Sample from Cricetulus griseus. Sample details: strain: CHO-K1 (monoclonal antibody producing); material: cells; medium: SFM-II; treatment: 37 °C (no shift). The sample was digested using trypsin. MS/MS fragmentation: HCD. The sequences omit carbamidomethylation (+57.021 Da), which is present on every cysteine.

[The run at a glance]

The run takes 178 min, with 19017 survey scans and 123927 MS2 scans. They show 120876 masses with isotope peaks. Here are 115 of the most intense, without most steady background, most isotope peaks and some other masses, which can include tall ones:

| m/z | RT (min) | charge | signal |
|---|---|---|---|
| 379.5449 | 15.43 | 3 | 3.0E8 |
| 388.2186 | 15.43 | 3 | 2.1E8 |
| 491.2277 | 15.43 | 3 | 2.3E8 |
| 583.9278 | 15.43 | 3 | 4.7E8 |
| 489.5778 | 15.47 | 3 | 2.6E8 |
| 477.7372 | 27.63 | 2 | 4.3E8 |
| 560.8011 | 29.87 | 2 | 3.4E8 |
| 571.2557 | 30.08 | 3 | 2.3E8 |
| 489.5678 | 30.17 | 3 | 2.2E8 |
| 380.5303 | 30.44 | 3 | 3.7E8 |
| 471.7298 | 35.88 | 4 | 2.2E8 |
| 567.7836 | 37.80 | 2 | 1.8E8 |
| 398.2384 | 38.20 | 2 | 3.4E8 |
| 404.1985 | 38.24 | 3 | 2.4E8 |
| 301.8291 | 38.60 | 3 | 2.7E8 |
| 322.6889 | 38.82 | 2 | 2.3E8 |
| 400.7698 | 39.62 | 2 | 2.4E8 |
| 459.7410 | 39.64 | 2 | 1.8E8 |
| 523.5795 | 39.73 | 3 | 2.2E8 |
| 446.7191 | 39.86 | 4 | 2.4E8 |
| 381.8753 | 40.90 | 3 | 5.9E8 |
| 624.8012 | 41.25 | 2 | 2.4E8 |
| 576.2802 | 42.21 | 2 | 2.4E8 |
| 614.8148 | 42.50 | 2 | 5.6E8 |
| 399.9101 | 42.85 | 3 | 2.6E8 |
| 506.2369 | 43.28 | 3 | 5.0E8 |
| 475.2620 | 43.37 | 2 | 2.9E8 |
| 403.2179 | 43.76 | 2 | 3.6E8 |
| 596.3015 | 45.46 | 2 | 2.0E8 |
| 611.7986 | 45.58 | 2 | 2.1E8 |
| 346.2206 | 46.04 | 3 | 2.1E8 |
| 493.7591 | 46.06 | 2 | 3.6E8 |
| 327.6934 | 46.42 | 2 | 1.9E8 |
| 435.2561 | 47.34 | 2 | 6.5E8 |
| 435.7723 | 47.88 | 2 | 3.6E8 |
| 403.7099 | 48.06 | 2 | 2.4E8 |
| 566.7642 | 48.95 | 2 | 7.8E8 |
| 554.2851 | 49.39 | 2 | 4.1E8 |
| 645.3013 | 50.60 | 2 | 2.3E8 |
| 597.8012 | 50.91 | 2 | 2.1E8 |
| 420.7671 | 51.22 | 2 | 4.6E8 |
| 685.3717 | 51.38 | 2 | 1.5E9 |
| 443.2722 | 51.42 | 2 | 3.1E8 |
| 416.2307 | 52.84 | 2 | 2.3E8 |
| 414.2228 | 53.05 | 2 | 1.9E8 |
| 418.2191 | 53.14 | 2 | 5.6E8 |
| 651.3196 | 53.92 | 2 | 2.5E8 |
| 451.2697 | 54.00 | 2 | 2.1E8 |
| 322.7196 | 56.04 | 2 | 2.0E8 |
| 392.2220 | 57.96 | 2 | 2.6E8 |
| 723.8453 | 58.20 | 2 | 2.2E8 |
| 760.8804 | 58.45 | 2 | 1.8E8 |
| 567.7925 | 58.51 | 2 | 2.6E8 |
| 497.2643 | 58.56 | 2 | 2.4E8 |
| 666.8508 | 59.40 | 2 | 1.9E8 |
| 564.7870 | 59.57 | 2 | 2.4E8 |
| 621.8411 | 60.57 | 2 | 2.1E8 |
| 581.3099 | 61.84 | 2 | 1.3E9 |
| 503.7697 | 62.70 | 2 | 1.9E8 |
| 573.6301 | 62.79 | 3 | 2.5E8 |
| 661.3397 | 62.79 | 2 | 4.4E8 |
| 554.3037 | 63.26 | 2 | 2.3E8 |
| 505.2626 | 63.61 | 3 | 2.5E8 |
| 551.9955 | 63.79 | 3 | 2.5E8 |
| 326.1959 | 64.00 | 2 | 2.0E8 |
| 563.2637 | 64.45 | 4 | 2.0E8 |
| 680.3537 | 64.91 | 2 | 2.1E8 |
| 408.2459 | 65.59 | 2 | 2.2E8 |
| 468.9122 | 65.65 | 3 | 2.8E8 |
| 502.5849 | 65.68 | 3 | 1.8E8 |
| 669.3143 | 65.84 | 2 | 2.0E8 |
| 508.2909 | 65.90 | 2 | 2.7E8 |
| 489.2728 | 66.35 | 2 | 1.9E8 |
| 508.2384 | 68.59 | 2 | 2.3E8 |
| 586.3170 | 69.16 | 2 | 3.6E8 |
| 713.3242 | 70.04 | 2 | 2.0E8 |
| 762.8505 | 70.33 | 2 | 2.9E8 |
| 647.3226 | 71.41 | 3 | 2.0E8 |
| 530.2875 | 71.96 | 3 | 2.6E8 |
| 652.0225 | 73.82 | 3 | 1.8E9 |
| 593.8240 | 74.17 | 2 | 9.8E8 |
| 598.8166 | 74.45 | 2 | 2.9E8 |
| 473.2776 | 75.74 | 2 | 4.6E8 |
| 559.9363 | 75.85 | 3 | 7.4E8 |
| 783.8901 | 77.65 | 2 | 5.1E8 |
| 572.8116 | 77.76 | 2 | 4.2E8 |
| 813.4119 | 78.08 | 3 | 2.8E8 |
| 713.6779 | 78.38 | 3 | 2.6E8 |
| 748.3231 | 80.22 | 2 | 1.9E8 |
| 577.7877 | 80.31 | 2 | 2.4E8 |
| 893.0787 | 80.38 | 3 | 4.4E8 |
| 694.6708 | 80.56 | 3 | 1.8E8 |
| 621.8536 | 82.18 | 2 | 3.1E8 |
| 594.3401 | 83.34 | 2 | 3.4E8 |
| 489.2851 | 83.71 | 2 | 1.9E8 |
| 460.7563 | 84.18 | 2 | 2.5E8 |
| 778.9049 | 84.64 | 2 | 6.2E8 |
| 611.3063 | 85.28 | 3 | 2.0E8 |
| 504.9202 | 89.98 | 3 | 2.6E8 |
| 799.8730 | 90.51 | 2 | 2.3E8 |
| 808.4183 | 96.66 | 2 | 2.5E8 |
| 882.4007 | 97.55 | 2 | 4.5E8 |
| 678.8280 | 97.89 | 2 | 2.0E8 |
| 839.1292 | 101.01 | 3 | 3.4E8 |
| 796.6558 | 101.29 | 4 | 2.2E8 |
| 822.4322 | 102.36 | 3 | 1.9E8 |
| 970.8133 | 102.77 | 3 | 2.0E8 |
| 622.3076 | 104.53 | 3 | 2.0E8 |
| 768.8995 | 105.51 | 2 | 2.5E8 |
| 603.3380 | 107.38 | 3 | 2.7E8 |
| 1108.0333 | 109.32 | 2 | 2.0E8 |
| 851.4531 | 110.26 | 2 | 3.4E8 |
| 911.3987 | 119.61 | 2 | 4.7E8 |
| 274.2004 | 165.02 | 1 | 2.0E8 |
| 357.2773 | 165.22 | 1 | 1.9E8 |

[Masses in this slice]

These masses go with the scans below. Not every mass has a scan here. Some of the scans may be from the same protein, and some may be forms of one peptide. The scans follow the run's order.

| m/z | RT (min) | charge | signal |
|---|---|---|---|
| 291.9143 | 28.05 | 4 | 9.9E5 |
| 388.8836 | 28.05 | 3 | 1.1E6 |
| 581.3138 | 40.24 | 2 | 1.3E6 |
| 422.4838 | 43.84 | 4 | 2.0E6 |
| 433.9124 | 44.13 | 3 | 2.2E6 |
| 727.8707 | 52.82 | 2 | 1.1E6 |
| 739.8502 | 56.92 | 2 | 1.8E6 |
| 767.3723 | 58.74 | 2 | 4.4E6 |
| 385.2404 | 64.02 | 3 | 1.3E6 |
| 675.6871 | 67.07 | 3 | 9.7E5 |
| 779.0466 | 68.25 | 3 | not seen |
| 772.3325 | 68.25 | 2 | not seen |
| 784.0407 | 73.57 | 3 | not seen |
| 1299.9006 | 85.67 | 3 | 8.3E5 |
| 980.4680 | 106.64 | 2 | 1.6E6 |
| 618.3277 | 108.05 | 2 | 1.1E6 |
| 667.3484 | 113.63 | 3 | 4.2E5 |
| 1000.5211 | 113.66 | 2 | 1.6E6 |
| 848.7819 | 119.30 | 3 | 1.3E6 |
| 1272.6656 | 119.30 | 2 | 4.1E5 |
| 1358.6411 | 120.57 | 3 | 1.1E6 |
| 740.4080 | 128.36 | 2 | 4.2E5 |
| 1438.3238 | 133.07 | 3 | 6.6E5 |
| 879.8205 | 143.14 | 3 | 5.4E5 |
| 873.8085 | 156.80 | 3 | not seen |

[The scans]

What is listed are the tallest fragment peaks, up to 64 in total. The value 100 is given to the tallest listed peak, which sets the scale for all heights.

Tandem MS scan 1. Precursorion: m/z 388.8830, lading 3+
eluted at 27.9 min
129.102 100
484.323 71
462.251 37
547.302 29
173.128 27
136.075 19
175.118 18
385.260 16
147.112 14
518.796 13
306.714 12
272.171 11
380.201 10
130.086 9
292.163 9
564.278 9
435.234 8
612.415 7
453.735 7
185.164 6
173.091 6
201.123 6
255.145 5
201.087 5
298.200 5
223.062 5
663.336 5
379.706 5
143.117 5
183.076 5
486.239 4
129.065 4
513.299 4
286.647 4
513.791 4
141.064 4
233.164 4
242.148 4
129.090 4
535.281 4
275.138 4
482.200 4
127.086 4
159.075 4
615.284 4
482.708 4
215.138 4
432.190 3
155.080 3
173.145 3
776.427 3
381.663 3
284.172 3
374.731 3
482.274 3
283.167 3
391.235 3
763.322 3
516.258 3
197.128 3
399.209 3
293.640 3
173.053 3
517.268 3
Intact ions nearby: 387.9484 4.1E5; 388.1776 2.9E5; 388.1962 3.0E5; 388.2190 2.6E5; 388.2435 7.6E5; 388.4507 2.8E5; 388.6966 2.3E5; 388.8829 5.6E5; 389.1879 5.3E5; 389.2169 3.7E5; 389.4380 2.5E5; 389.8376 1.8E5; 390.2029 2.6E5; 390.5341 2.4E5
Ion assignments: y1 175.12, y2 272.17, y4^2 283.17, y6 776.43, y7^2 462.25, y8^2 518.80, y9^2 547.30, b2 129.07, b3 242.15, y2-NH3 255.15, y6-NH3^2 380.20, y7-NH3^2 453.74
Matches:
1. AGLFPNHRPR (confident, 99%)
From: Large ribosomal subunit protein mL66 (LOC113832540, A0A9J7EYW3)

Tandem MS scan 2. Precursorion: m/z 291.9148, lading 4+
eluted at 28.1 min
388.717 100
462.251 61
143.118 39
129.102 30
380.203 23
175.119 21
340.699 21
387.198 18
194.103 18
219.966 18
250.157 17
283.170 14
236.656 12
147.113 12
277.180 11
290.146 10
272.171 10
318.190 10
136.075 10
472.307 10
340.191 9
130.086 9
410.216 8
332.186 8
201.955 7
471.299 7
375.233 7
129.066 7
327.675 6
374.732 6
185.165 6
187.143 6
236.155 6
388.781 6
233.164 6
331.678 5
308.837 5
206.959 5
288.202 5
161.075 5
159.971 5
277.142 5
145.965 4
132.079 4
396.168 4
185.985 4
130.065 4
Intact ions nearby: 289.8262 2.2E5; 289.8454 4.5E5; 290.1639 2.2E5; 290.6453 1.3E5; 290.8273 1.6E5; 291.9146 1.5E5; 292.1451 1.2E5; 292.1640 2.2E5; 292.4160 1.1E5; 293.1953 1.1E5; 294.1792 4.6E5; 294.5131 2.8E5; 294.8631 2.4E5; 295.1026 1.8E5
Same neutral mass as scan 1, at another charge and at about the same time. Recurring here: scan 1's b2, y1, y2, y4^2 and y7^2.
Ion assignments: y1 175.12, y2 272.17, y4^2 283.17, y5^2 340.19, y6^2 388.72, y7^2 462.25, b2 129.07, y5-NH3^2 331.68, y6-NH3^2 380.20
Matches:
1. AGLFPNHRPR (confident, 99%)
From: Large ribosomal subunit protein mL66 (LOC113832540, A0A9J7EYW3)

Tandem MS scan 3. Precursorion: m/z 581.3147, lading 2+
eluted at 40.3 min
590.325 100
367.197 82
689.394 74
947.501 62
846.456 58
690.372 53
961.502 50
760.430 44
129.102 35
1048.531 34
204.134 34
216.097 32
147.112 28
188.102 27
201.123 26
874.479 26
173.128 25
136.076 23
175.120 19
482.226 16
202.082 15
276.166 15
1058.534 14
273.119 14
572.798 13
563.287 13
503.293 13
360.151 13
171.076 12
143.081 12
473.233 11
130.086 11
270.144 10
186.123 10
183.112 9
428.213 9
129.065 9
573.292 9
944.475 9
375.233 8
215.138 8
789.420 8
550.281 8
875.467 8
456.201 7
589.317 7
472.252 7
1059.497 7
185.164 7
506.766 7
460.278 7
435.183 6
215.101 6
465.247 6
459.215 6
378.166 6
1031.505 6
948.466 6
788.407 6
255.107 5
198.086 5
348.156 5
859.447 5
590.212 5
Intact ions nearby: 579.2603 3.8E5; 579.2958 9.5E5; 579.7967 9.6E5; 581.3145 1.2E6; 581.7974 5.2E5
Ion assignments: y1 175.12, y2 276.17, y3 375.23, y4 503.29, y5 590.33, y6 689.39, y7 760.43, y8 874.48, y9 961.50, y10 1048.53, b2 201.12, b5 473.23, y5-NH3 573.29, y9-NH3 944.48, y9-H2O^2 472.25, y10-NH3 1031.51, b2-H2O 183.11, b3-H2O 270.14, b5-NH3 456.20, a2 173.13, prec-NH3^2 572.80, internal SQ-CO 188.10, internal SQ-H2O 198.09, internal SN 202.08, internal SQ 216.10, internal SNA-H2O 255.11, internal SNA 273.12, internal SSNA 360.15
Matches:
1. LSSNAVSQVTR (confident, 99%)
From: Serine/threonine-protein kinase N2 (H671_1g3263, A0A061ILT0)

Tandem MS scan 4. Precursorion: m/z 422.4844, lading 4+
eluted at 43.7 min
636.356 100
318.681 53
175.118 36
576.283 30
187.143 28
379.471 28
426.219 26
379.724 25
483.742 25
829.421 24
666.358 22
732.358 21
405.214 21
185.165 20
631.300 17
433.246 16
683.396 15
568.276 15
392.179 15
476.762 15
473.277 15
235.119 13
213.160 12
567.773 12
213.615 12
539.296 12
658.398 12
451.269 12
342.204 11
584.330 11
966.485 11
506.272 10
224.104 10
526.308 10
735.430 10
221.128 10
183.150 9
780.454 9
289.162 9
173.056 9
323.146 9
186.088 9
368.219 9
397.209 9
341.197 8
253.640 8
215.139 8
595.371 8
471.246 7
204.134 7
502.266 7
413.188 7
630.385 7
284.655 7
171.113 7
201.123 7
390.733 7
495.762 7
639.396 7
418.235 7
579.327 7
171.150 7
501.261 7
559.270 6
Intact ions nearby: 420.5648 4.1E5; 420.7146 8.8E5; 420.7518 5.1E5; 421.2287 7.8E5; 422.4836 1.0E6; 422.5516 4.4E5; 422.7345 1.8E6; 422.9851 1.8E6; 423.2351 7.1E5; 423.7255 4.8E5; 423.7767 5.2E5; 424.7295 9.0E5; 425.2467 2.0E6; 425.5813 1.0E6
Ion assignments: y1 175.12, y2 289.16, y3 426.22, y3^2 213.62, y4 539.30, y5 636.36, y5^2 318.68, y6 735.43, y6^2 368.22, y12^3 473.28, y13^4 379.47, b2 173.06, b9^2 476.76, prec-NH3^4 418.24, internal PHHV 471.25, internal PHHVL 584.33, internal PHHVLV 683.40, y13^4 iso1 379.72
Matches:
1. DGPPHHVLVVPLHNR (confident, 99%)
From: Pre-rRNA-processing protein TSR1 homolog (Tsr1, A0A9J7GF57)

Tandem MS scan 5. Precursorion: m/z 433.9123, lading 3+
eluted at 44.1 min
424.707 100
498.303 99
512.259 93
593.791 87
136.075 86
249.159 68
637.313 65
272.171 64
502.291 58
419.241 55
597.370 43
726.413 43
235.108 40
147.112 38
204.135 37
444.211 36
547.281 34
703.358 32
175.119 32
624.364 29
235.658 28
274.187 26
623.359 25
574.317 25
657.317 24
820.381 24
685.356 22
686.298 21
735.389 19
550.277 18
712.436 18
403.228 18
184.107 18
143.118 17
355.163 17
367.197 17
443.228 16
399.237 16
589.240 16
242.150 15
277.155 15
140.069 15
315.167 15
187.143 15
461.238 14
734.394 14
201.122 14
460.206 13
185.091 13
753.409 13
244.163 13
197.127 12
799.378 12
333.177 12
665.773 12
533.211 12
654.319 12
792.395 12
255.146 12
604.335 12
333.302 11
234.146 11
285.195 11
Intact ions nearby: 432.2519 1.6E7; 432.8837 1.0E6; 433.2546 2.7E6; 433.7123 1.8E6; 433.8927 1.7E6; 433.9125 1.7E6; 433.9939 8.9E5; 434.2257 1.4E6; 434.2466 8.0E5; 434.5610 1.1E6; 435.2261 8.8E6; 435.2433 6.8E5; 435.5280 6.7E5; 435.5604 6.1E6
Ion assignments: y1 147.11, y2 204.14, y3 333.18, y4 461.24, y5 574.32, y6 703.36, b3 399.24, b4 498.30, b5 597.37, b6 726.41, y3-H2O 315.17, y4-H2O 443.23, y4-NH3 444.21, y6-H2O 685.36
Matches:
1. LREVVEIQEGK (confident, 99%)
From: Large ribosomal subunit protein mL66 (LOC113832540, A0A9J7EYW3)

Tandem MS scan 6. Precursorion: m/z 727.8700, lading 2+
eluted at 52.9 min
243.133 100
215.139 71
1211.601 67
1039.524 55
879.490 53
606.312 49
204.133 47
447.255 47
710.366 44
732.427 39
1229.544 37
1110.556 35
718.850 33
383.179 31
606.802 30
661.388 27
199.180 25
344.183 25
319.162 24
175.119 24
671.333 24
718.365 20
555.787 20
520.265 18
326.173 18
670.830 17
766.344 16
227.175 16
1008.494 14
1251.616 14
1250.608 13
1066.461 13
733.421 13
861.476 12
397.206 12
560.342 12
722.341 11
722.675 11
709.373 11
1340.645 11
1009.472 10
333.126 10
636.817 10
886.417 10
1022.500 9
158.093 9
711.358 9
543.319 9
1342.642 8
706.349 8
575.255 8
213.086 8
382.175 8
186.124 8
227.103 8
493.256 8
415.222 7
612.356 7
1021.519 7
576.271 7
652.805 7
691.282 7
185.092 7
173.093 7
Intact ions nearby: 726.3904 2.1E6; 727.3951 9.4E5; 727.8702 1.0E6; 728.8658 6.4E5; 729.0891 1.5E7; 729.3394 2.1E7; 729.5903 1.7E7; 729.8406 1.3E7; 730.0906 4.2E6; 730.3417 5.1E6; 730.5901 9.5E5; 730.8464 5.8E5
Ion assignments: y2 204.13, y3 319.16, y4 447.26, y5 560.34, y6 661.39, y7 732.43, y8 879.49, y9 1039.52, y9^2 520.27, y10 1110.56, y10^2 555.79, y11 1211.60, y11^2 606.31, y12 1340.65, y12^2 670.83, b2 243.13, b3 344.18, b4 415.22, b5 575.26, b11 1250.61, y2-H2O 186.12, y5-NH3 543.32, y8-H2O 861.48, y9-H2O 1021.52, y9-NH3 1022.50, b3-H2O 326.17, b4-H2O 397.21, a2 215.14, prec-H2O^2 718.37, prec-NH3^2 718.85, internal TA 173.09, y12^2 iso1 671.33, b11 iso1 1251.62
Matches:
1. IETACFATIKDGK isolated at M+1 (confident, 99%)
From: Isocitrate dehydrogenase [NAD] subunit, mitochondrial (Idh3a, A0A8C2M7Q8)

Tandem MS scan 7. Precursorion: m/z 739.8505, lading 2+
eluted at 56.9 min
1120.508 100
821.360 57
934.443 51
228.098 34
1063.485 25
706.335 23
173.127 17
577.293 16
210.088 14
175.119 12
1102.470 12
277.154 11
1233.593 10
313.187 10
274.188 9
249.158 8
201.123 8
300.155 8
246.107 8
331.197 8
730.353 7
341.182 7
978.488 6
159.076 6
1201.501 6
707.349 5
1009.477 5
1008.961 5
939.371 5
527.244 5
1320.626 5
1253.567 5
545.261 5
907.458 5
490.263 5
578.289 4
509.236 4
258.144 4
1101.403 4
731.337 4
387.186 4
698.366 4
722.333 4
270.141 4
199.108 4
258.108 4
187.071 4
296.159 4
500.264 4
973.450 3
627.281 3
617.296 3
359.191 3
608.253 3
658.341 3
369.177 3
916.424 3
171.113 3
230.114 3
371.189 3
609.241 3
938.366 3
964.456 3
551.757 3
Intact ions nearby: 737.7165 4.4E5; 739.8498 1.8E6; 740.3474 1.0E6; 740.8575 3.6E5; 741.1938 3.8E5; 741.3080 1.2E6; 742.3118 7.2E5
Ion assignments: y1 175.12, y2 274.19, y4 490.26, y5 577.29, y6 706.34, y7 821.36, y8 934.44, y9 1063.49, y10 1120.51, y11 1233.59, y11^2 617.30, y12 1320.63, b2 159.08, b3 246.11, b4 359.19, b6 545.26, b7 658.34, y8-H2O 916.42, y10-H2O^2 551.76, b3-H2O 228.10, b4-H2O 341.18, b6-H2O 527.24, a4 331.20, prec-NH3^2 731.34, internal LG 171.11, internal SL-CO 173.13, internal GE 187.07, internal SL 201.12, internal SLG 258.14, internal LGE 300.16, internal SLGE 387.19
Matches:
1. ASSLGEIDESSEVR (confident, 99%)
From: Serine/threonine-protein kinase N2 (H671_1g3263, A0A061ILT0)

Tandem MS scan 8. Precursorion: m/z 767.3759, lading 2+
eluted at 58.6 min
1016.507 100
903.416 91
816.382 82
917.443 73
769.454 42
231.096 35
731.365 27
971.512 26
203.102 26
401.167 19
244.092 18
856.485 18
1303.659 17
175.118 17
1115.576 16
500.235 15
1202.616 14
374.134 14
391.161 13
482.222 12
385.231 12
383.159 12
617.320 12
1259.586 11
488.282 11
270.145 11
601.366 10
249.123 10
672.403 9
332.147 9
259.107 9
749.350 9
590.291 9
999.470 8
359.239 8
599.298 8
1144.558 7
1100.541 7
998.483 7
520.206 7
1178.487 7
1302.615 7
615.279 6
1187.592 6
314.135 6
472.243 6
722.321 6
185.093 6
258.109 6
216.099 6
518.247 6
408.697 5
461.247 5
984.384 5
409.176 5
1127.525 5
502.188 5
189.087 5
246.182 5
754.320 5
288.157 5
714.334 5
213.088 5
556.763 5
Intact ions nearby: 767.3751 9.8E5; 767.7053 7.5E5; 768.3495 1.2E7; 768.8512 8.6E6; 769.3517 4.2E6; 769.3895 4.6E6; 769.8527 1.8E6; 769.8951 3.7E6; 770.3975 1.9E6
Ion assignments: y2 246.18, y6 731.37, y8 1016.51, y9 1115.58, y10 1202.62, y11 1303.66, b2 231.10, b3 332.15, b5 518.25, b6 617.32, b8 917.44, y6-NH3 714.33, y8-NH3 999.47, b2-H2O 213.09, b3-H2O 314.14, b4-H2O 401.17, b5-H2O 500.24, b6-H2O 599.30, a2 203.10, internal TS 189.09, internal NE-CO 216.10, internal NE 244.09, internal EQ 258.11, internal TSV-H2O 270.15, internal TSV 288.16
Matches:
1. TETSVVWNNEQVK (confident, 99%)
From: procollagen galactosyltransferase (A0A8C2MF20)

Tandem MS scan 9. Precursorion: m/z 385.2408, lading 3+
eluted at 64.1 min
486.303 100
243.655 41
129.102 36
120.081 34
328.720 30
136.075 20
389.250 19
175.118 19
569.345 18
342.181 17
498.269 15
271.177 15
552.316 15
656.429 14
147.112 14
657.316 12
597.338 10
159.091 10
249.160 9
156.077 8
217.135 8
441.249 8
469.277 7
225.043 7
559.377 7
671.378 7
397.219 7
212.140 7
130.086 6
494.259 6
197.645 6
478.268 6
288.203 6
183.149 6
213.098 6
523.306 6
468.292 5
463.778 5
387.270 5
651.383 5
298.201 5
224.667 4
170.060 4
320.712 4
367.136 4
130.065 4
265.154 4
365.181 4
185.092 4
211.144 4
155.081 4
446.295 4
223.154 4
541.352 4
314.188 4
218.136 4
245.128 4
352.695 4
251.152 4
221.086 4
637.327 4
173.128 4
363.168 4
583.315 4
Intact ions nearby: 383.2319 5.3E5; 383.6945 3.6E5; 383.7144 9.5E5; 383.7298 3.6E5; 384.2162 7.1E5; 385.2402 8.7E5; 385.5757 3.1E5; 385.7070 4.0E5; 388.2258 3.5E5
Ion assignments: y1 175.12, y2 288.20, y3 389.25, y4 486.30, y4^2 243.66, y8^2 463.78, b5 569.35, y2-NH3 271.18, y4-H2O 468.29, y4-NH3 469.28, b2-NH3 211.14, b5-NH3 552.32, b6-NH3 651.38, a5 541.35, internal PF-CO 217.14, internal PF 245.13, internal PPF 342.18, internal PPFV 441.25, Imm-F 120.08
Matches:
1. VKPPFVPTIR (confident, 98%)
From: Serine/threonine-protein kinase N2 (H671_1g3263, A0A061ILT0)

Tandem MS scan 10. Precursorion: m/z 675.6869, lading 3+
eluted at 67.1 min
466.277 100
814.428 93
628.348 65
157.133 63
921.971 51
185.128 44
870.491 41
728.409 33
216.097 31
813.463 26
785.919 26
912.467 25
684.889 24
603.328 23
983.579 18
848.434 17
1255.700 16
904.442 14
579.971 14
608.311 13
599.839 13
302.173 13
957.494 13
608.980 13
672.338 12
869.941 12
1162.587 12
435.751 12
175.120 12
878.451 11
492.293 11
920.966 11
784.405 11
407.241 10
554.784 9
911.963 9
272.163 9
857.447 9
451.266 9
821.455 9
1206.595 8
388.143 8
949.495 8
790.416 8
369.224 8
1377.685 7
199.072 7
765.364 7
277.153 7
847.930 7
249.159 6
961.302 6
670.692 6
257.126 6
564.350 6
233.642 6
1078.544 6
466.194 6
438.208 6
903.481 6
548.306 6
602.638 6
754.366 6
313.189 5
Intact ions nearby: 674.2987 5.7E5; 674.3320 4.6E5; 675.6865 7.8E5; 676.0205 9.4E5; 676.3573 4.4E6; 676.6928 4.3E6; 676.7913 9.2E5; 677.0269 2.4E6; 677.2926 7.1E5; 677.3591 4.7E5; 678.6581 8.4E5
Ion assignments: y1 175.12, y3 451.27, y4 564.35, y6 821.46, y7 949.50, y8 1078.54, y9 1206.60, y10^2 672.34, y14^2 920.97, b2 185.13, b3 313.19, y12-NH3^2 784.41, y13-H2O^2 847.93, y13-NH3^2 848.43, y14-H2O^2 911.96, y14-NH3^2 912.47, a2 157.13
Matches:
1. ALQQQLHQEQEQLYLR (confident, 99%)
From: CDP-diacylglycerol--glycerol-3-phosphate 3-phosphatidyltransferase, mitochondrial (PGS1, Q9Z2Z7)
Apparently also in the isolation window: LASQGDSIGSQLGPIHPPPR, charge 3, m/z 676.36; its peaks: y3 369.22, y4 466.28, y8 870.49, y9 983.58

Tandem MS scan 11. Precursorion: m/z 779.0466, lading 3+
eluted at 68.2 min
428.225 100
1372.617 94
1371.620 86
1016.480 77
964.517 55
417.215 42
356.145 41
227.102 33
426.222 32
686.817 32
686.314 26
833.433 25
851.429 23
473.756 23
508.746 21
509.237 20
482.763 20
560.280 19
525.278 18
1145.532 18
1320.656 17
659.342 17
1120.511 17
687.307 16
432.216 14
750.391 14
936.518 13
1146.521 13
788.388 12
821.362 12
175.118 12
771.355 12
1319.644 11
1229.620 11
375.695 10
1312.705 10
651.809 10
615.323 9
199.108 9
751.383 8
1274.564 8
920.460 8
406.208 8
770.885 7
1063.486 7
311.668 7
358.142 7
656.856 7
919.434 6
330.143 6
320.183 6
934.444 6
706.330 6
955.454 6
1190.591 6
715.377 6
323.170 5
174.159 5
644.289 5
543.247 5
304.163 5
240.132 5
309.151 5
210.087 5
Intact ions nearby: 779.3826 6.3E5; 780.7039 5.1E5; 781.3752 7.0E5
Ion assignments: y1 175.12, y2 304.16, y4 432.22, y5 560.28, y6 659.34, y7 788.39, y8 919.43, y9 1016.48, y9^2 508.75, y10 1145.53, y11 1274.56, y12 1371.62, y12^2 686.31, b4 428.23, b5 525.28, b6^2 311.67, b7 750.39, b7^2 375.70, b8 851.43, b8^2 426.22, b9 964.52, b9^2 482.76, b12 1319.64, y5-NH3 543.25, y7-NH3 771.36, b8-H2O 833.43, b8-H2O^2 417.22, b9-H2O^2 473.76, b12-NH3^2 651.81, a9 936.52, internal PE-CO 199.11, internal PE 227.10, internal PPQ 323.17, internal PEE 356.15, internal EPM 358.14, y12^2 iso1 686.82, b12 iso1 1320.66, y12 iso1 1372.62
Matches:
1. RVGDPPQTLPEEPMEVQGAER (confident, 99%)
From: Large proline-rich protein BAG6 (Bag6, A0A9J7J2H4)

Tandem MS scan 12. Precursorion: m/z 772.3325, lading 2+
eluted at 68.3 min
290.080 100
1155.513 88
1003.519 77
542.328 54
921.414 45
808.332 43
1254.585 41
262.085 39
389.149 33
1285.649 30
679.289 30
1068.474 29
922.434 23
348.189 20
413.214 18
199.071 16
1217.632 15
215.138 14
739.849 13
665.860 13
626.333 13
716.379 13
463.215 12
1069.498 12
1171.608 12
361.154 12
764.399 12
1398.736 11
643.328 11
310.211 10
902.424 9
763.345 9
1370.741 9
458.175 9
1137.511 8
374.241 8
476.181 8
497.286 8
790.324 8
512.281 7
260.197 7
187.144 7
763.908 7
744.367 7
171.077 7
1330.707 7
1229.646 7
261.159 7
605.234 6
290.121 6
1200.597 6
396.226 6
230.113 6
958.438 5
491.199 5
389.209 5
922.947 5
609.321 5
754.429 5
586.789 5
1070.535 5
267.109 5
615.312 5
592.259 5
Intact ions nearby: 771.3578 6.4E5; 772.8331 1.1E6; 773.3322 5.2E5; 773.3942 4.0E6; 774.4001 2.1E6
Ion assignments: y4 348.19, y5 463.22, y6 592.26, y7 679.29, y8 808.33, y9 921.41, y11 1155.51, y12 1254.59, b2 290.08, b3 389.15, b4 476.18, y8-H2O 790.32, y11-H2O 1137.51, b4-H2O 458.18, b5-H2O 605.23, a2 262.09, a3 361.15, internal FL 261.16
Matches:
1. CEVSFLESEDGSGK (confident, 99%)
From: Hexokinase-2 (Hk2, A0A8C2QCS1)

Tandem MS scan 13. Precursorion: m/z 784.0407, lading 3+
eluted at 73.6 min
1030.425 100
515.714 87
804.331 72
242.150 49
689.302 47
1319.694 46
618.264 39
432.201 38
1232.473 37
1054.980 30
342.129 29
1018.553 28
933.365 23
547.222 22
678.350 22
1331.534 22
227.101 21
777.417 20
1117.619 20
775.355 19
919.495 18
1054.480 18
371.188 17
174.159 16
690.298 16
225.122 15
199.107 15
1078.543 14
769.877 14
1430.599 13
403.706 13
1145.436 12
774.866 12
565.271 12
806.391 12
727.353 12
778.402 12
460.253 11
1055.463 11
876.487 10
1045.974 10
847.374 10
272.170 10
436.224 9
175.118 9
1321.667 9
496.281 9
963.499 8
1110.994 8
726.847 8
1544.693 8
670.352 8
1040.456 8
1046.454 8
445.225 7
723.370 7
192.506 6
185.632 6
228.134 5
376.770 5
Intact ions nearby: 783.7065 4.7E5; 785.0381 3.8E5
Ion assignments: y1 175.12, y2 272.17, y3 432.20, y4 547.22, y5 618.26, y6 689.30, y7 804.33, y8 933.37, y9 1030.43, y9^2 515.71, y10 1145.44, y11 1232.47, y12 1331.53, y13 1430.60, y19^2 1054.48, b2 242.15, b3 371.19, b7^2 403.71, b8 919.50, b8^2 460.25, b9 1018.55, b10 1117.62, b12 1319.69, y19-NH3^2 1045.97, b2-NH3 225.12, internal PE-CO 199.11, internal PE 227.10, internal LN 228.13, internal DPE 342.13, internal LNAH 436.22, y19^2 iso1 1054.98
Matches:
1. LQELNAHIVVSDPEDAADCPR isolated at M+1 (confident, 99%)
From: Serine/threonine-protein kinase N2 (H671_1g3263, A0A061ILT0)

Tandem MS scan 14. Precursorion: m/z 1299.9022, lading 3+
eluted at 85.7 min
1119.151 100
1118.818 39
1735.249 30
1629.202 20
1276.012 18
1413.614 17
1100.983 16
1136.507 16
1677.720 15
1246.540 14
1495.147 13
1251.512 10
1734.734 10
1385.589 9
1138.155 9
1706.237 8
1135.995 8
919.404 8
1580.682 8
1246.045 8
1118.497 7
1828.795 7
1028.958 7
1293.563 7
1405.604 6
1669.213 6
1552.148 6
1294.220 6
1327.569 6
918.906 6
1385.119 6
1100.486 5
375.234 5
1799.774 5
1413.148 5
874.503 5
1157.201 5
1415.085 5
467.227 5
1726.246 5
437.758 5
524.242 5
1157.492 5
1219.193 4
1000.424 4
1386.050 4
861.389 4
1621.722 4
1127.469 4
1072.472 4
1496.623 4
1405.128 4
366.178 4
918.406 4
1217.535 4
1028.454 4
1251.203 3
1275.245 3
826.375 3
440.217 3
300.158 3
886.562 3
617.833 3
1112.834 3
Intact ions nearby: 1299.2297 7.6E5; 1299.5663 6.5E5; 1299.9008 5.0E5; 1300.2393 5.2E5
Ion assignments: y3 375.23, y7 874.50, y7^2 437.76, y14^2 861.39, y15^2 918.41, y17^2 1028.45, y19^2 1100.49, y20^2 1136.00, y21^2 1217.54, y22^2 1246.05, y23^2 1327.57, y25^2 1413.61, y26^2 1495.15, y27^2 1552.15, y28^2 1580.68, y29^2 1629.20, y30^2 1677.72, y31^2 1706.24, y32^2 1734.73, b15 1405.60, y20-NH3^2 1127.47, y30-NH3^2 1669.21, y32-NH3^2 1726.25, b6-H2O 467.23, b7-H2O 524.24, prec-NH3^3 1293.56, internal LGE 300.16, internal PPGN 366.18, y15^2 iso1 918.91, y15^2 iso2 919.40, y17^2 iso1 1028.96, y19^2 iso1 1100.98, y20^2 iso1 1136.51, y22^2 iso1 1246.54, y32^2 iso1 1735.25
Matches:
1. AGLGEGGPPGNYGN(+0.98)YGYAGSGYNACEEENDRLTESLR isolated at M+2 (leaning, 80%)
2. another sequence or form (doubtful, 20%)
From: BET1 homolog (LOC113832635, G3GXI6), if the peptide is right

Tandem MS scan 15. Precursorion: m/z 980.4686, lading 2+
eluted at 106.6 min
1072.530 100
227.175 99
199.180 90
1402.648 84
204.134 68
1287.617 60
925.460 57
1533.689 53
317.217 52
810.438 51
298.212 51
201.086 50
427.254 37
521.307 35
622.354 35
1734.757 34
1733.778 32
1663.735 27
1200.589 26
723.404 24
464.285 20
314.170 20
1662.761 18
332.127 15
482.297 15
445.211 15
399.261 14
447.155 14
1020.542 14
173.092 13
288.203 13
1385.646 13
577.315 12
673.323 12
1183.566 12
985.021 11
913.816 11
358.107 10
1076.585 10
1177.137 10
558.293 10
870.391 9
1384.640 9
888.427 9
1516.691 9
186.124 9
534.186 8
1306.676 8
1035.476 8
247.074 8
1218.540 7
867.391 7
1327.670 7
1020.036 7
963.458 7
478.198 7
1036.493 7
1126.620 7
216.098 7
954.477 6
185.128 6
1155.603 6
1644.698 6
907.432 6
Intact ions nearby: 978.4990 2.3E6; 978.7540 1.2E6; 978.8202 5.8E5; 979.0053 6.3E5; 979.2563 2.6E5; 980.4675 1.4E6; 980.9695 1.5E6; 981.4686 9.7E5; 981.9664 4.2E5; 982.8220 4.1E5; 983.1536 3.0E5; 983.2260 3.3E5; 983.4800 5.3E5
Ion assignments: y2 204.13, y3 317.22, y4 464.29, y5 521.31, y6 622.35, y7 723.40, y8 810.44, y9 925.46, y10 1072.53, y11 1200.59, y12 1287.62, y13 1402.65, y14 1533.69, y16 1733.78, y16^2 867.39, b2 227.18, b3 298.21, b4 427.25, b5 558.29, b6 673.32, b9 1035.48, y2-H2O 186.12, y11-NH3 1183.57, y13-H2O 1384.64, b8-H2O 870.39, a2 199.18, a4 399.26, internal AE-CO 173.09, internal LA 185.13, internal AE 201.09, internal SQ 216.10, internal MD 247.07, internal LAE 314.17, internal AEM 332.13, internal LAEM 445.21, internal AEMD 447.16, y13-H2O iso1 1385.65
Matches:
1. LLAEMDSQFDSTTGFLGK (confident, 99%)
From: BET1 homolog (LOC113832635, G3GXI6)

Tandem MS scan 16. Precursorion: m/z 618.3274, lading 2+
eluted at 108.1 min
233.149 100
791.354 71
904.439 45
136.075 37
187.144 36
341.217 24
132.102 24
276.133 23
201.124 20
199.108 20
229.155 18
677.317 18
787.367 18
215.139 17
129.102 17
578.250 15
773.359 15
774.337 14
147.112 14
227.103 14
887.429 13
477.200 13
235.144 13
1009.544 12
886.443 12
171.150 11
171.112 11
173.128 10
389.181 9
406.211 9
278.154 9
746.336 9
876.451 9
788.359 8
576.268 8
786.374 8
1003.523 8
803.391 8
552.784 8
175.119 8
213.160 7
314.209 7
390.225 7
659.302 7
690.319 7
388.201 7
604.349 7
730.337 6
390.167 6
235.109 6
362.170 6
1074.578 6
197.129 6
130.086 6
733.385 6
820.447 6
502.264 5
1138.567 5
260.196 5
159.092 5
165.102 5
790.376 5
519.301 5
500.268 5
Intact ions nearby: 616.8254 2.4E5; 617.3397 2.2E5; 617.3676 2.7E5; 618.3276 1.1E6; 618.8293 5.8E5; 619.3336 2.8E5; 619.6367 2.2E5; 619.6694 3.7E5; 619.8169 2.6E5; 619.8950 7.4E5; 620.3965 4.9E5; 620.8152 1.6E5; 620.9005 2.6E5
Ion assignments: y1 132.10, y2 233.15, b2 199.11, b3 362.17, b5 578.25, b6 677.32, b7 791.35, b8 904.44, y2-H2O 215.14, y3-H2O 314.21, b6-H2O 659.30, b7-NH3 774.34, a2 171.11, a8 876.45, internal VT-CO 173.13, internal VT 201.12, internal IV 213.16, internal PYTD 477.20, internal PYTDV 576.27, Imm-Y 136.08
Matches:
1. TPYTDVNIVTI (confident, 99%)
From: Isocitrate dehydrogenase [NAD] subunit, mitochondrial (Idh3a, A0A8C2M7Q8)

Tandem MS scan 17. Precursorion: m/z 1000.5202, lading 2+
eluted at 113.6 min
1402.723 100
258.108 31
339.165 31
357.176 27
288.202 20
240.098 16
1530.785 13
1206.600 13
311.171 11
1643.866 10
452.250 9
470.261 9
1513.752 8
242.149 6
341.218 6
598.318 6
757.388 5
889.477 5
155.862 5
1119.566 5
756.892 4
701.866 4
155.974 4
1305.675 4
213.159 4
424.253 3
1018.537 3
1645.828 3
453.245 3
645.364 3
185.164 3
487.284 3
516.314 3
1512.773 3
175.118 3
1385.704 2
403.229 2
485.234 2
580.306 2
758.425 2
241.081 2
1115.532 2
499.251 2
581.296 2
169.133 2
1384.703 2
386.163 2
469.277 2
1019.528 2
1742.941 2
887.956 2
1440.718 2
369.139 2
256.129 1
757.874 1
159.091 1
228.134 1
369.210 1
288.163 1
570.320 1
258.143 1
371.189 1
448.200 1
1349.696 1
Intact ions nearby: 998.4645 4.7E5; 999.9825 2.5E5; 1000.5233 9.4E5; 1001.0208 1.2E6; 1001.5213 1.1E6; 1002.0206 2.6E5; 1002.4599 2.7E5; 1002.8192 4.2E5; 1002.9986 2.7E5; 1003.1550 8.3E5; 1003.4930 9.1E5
Ion assignments: y1 175.12, y2 288.20, y3 403.23, y4 516.31, y5 645.36, y7 889.48, y9 1119.57, y10 1206.60, y11 1305.68, y12 1402.72, y12^2 701.87, y13 1530.79, y14 1643.87, y15 1742.94, b2 258.11, b3 357.18, b4 470.26, b5 598.32, y12-H2O 1384.70, y12-NH3 1385.70, y13-H2O 1512.77, y13-NH3 1513.75, y13-H2O^2 756.89, y13-NH3^2 757.39, b2-H2O 240.10, b2-NH3 241.08, b3-H2O 339.17, b4-H2O 452.25, b5-H2O 580.31, b5-NH3 581.30, internal VL-CO 185.16, internal VL 213.16, internal QV 228.13, internal LQ 242.15, internal QVL 341.22, internal QVLQ 469.28
Matches:
1. EQVLQPVSTEMLELDIR (confident, 99%)
From: Guanine nucleotide-binding protein-like 1 (Gnl1, A0A8C2LI75)

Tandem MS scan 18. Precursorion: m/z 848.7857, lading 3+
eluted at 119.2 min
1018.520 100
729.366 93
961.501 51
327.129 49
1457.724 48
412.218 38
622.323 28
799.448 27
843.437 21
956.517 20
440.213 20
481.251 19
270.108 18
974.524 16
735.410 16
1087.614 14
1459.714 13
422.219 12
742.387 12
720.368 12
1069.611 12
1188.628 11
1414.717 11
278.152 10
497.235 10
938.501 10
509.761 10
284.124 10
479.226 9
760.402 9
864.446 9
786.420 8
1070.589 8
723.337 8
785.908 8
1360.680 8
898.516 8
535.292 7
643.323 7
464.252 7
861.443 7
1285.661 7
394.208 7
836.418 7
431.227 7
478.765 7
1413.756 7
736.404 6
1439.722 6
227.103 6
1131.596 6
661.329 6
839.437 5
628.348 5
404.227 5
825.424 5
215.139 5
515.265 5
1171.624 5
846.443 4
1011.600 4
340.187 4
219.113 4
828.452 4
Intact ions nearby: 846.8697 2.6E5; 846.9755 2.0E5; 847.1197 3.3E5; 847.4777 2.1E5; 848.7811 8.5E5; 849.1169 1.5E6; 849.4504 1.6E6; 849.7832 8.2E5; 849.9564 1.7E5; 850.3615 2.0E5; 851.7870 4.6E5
Ion assignments: y2 278.15, y4 464.25, y5 535.29, y6 622.32, y7 735.41, y8 864.45, y9 961.50, y9^2 481.25, y10 1018.52, y10^2 509.76, y11 1131.60, y12 1188.63, y14 1360.68, y15 1457.72, y15^2 729.37, y16^2 785.91, b2 219.11, b7 661.33, b8 760.40, b9 861.44, b10 974.52, b11 1087.61, b15 1413.76, y8-H2O 846.44, y13-H2O 1285.66, y15-H2O 1439.72, y15-H2O^2 720.37, b7-H2O 643.32, b8-H2O 742.39, b9-H2O 843.44, b10-H2O 956.52, b11-H2O 1069.61, b11-NH3 1070.59, internal TL 215.14, internal PE 227.10, internal PGD 270.11, internal GPE 284.12, internal PGDG 327.13, internal PEI 340.19, internal PGDGI 440.21, internal PGDGIG 497.24
Matches:
1. FAGGVQTVTLIPGDGIGPEISASVMK (confident, 99%)
From: Isocitrate dehydrogenase [NAD] subunit, mitochondrial (Idh3a, A0A8C2M7Q8)

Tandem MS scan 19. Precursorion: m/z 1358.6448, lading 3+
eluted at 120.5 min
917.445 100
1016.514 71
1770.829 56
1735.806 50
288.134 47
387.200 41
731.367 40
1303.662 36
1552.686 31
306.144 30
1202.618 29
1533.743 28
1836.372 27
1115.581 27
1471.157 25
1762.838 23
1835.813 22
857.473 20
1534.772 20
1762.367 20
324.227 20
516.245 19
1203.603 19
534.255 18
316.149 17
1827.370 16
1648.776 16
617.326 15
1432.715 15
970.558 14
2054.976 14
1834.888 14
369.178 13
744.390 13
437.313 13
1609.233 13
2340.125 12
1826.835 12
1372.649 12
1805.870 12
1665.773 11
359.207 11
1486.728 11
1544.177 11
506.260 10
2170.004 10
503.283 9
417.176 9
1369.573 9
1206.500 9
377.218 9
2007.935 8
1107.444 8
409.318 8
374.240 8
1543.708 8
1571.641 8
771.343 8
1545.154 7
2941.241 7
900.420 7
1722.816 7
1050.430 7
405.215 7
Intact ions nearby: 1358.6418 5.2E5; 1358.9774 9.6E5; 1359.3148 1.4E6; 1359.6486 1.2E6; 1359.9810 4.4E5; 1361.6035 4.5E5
Compared with scan 8, this peptide measures about 2540.18 Da heavier. Recurring here: that scan's y6, y8, y9, y10 and y11.
Ion assignments: y3 374.24, y4 503.28, y5 617.33, y6 731.37, y7 917.45, y8 1016.51, y9 1115.58, y10 1202.62, y11 1303.66, y12 1432.72, y13 1533.74, y14 1648.78, y15 1735.81, y16 1834.89, y18 2054.98, y19 2170.00, y26^2 1471.16, y27^2 1552.69, y28^2 1609.23, y29^2 1665.77, y31^2 1770.83, b3 306.14, b4 405.22, b5 534.26, b7 744.39, b8 857.47, b9 970.56, y7-NH3 900.42, y27-NH3^2 1544.18, y32-NH3^2 1826.84, b3-H2O 288.13, b4-H2O 387.20, b5-H2O 516.25, a4 377.22, a5 506.26, internal SVE 316.15, internal PLL 324.23, internal PLLI 437.31
Matches:
1. AFSVEPLLIYPTHYTGDDGYVSDTETSVVWNNEQVK (confident, 99%)
From: procollagen galactosyltransferase (A0A8C2MF20)

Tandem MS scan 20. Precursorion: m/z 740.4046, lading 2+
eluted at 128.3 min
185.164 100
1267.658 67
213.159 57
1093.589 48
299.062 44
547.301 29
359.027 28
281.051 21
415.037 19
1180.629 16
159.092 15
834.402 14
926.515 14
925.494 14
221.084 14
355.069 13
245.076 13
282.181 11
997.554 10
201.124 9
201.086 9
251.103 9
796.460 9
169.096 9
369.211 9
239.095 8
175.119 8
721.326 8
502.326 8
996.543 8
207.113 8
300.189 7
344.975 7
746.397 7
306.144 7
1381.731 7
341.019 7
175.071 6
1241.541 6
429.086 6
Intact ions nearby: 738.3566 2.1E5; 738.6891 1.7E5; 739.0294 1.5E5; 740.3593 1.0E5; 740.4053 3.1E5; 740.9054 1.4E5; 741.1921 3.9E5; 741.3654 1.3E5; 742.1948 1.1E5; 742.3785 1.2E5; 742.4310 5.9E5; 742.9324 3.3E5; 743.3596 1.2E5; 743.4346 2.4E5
Ion assignments: y4 502.33, y6 796.46, y7 925.49, y8 996.54, y9 1093.59, y9^2 547.30, y10 1180.63, y11 1267.66, b2 213.16, b3 300.19, b3-H2O 282.18, b4-H2O 369.21, a2 185.16, internal PA 169.10, internal SS 175.07, internal AE 201.09, internal LS 201.12
Matches:
1. VLSSPAEFFELLK (confident, 99%)
From: CDP-diacylglycerol--glycerol-3-phosphate 3-phosphatidyltransferase, mitochondrial (PGS1, Q9Z2Z7)

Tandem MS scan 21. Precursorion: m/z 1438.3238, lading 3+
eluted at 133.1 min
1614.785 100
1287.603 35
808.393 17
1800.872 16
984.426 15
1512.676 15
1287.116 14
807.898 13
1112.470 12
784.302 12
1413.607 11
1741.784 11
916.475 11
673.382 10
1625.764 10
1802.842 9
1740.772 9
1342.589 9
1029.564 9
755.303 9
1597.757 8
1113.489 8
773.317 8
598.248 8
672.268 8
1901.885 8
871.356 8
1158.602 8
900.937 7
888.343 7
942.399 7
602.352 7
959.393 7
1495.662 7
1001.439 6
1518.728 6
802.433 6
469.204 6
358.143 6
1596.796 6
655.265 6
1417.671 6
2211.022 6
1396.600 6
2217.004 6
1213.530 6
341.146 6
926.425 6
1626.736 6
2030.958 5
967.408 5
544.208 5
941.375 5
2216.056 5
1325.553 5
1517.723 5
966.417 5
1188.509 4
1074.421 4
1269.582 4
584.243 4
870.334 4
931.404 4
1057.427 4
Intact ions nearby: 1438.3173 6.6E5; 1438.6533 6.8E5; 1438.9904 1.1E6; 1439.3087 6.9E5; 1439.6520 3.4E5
Ion assignments: y5 602.35, y6 673.38, y7 802.43, y8 916.48, y9 1029.56, y10 1158.60, y13 1517.72, y14 1614.79, y14^2 807.90, y15 1800.87, y15^2 900.94, y16 1901.89, y19 2216.06, b6 655.27, b7 784.30, b8 871.36, b9 984.43, b10 1112.47, b11 1213.53, b12 1342.59, b13 1413.61, b14 1512.68, b15 1625.76, b16 1740.77, y14-H2O 1596.80, y14-NH3 1597.76, b9-H2O 966.42, b9-NH3 967.41, b12-NH3 1325.55, b13-NH3 1396.60, b14-NH3 1495.66, internal PDQ 341.15, internal PME 358.14, internal PDQQ 469.20, internal PMEGE 544.21, internal PDQQE 598.25, internal PMEGEQ 672.27, y14^2 iso1 808.39, y13 iso1 1518.73, b16 iso1 1741.78
Matches:
1. ADPDQQESLQTEAVLDPMEGEQTWPTEEELNEANDLLK (confident, 99%)
From: Pre-rRNA-processing protein TSR1 homolog (Tsr1, A0A9J7GF57)

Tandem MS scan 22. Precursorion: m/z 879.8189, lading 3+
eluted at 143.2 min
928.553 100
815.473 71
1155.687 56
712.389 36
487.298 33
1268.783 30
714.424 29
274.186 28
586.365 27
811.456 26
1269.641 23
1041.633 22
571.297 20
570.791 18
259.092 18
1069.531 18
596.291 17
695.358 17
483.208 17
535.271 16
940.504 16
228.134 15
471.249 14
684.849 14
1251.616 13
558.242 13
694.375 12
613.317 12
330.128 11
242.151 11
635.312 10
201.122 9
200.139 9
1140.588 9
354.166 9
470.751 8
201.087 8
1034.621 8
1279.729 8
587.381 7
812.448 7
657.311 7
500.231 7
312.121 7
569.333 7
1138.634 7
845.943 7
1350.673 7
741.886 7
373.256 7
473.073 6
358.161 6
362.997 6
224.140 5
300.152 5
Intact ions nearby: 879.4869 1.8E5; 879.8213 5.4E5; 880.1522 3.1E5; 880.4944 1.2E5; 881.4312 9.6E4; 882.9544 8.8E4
Ion assignments: y2 274.19, y3 373.26, y4 487.30, y5 586.37, y6 714.42, y7 815.47, y8 928.55, y9 1041.63, y10 1155.69, y11 1268.78, b2 242.15, b4 500.23, b5 613.32, b6 712.39, b7 811.46, b8 940.50, b9 1069.53, b10 1140.59, b11 1269.64, y5-NH3 569.33, b2-H2O 224.14, b3-NH3 354.17, b4-NH3 483.21, b5-NH3 596.29, b6-H2O 694.38, b6-NH3 695.36, b11-H2O 1251.62, b12-H2O 1350.67, internal LN-CO 200.14, internal EA 201.09, internal LN 228.13, internal EE 259.09, internal EEA-H2O 312.12, internal EEA 330.13, internal VEE 358.16
Matches:
1. QLEELVVEEAEVLNILTQVNVVR isolated at M+1 (confident, 99%)
From: Probable ATP-dependent RNA helicase DDX49 (Ddx49, G3H484)

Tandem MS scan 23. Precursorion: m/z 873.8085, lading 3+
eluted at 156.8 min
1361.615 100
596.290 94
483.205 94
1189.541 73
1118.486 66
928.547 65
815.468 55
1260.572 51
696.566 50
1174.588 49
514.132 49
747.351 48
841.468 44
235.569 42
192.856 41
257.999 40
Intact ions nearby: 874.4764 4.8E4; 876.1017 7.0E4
Ion assignments: y7 815.47, y8 928.55, b4 483.21, b5 596.29
Matches:
1. (-17.03)-QLEELVVEEAEVLNILTQVNVVR (tentative, 60%)
2. another sequence or form (tentative, 40%)
From: Probable ATP-dependent RNA helicase DDX49 (Ddx49, G3H484), if the peptide is right

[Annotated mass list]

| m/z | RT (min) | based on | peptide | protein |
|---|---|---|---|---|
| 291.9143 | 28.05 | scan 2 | AGLFPNHRPR | Large ribosomal subunit protein mL66 (A0A9J7EYW3) |
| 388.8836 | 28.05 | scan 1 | AGLFPNHRPR | Large ribosomal subunit protein mL66 (A0A9J7EYW3) |
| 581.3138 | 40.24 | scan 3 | LSSNAVSQVTR | Serine/threonine-protein kinase N2 (A0A061ILT0) |
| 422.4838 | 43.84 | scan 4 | DGPPHHVLVVPLHNR | Tsr1 |
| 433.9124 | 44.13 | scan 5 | LREVVEIQEGK | Large ribosomal subunit protein mL66 (A0A9J7EYW3) |
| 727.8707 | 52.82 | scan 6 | IETACFATIKDGK isolated at M+1 | Idh3a |
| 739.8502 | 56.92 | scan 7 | ASSLGEIDESSEVR | Serine/threonine-protein kinase N2 (A0A061ILT0) |
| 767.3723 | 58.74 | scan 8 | TETSVVWNNEQVK | procollagen galactosyltransferase (A0A8C2MF20) |
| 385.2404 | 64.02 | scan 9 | VKPPFVPTIR | Serine/threonine-protein kinase N2 (A0A061ILT0) |
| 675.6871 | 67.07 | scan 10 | ALQQQLHQEQEQLYLR | PGS1 |
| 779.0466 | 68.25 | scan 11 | RVGDPPQTLPEEPMEVQGAER | Bag6 |
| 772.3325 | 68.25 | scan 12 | CEVSFLESEDGSGK | Hk2 |
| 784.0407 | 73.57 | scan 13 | LQELNAHIVVSDPEDAADCPR isolated at M+1 | Serine/threonine-protein kinase N2 (A0A061ILT0) |
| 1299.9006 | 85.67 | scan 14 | AGLGEGGPPGNYGN(+0.98)YGYAGSGYNACEEENDRLTESLR isolated at M+2 (uncertain) | BET1 homolog (G3GXI6), if the peptide is right |
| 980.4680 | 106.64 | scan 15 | LLAEMDSQFDSTTGFLGK | BET1 homolog (G3GXI6) |
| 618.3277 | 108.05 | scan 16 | TPYTDVNIVTI | Idh3a |
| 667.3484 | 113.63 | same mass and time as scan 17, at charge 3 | EQVLQPVSTEMLELDIR | Gnl1 |
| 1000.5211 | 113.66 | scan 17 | EQVLQPVSTEMLELDIR | Gnl1 |
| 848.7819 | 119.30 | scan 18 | FAGGVQTVTLIPGDGIGPEISASVMK | Idh3a |
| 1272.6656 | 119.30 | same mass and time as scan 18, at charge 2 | FAGGVQTVTLIPGDGIGPEISASVMK | Idh3a |
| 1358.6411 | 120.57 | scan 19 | AFSVEPLLIYPTHYTGDDGYVSDTETSVVWNNEQVK | procollagen galactosyltransferase (A0A8C2MF20) |
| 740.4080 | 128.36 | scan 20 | VLSSPAEFFELLK | PGS1 |
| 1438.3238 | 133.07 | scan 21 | ADPDQQESLQTEAVLDPMEGEQTWPTEEELNEANDLLK | Tsr1 |
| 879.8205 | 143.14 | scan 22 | QLEELVVEEAEVLNILTQVNVVR isolated at M+1 | Ddx49 |
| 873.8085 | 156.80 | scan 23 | (-17.03)-QLEELVVEEAEVLNILTQVNVVR (uncertain) | Ddx49, if the peptide is right |

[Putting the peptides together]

- Scans 1, 2 and 5: 2 peptides of Large ribosomal subunit protein mL66 (LOC113832540, A0A9J7EYW3). These scans cover residues 35-45 and 125-134 of its 196 residues.
- Scans 3, 7, 9 and 13: 4 peptides of Serine/threonine-protein kinase N2 (H671_1g3263, A0A061ILT0). These scans cover residues 194-204, 296-316, 776-789 and 1129-1138 of its 1184 residues.
- Scans 4 and 21: 2 peptides of Pre-rRNA-processing protein TSR1 homolog (Tsr1, A0A9J7GF57). These scans cover residues 160-174 and 428-465 of its 884 residues.
- Scans 6, 16 and 18: 3 peptides of Isocitrate dehydrogenase [NAD] subunit, mitochondrial (Idh3a, A0A8C2M7Q8). These scans cover residues 43-68, 151-161 and 343-355 of its 382 residues.
- Scans 8 and 19: 2 peptides of procollagen galactosyltransferase (A0A8C2MF20). These scans cover residues 542-577 of its 616 residues.
- Scans 10 and 20: 2 peptides of CDP-diacylglycerol--glycerol-3-phosphate 3-phosphatidyltransferase, mitochondrial (PGS1, Q9Z2Z7). These scans cover residues 96-108 and 507-522 of its 553 residues.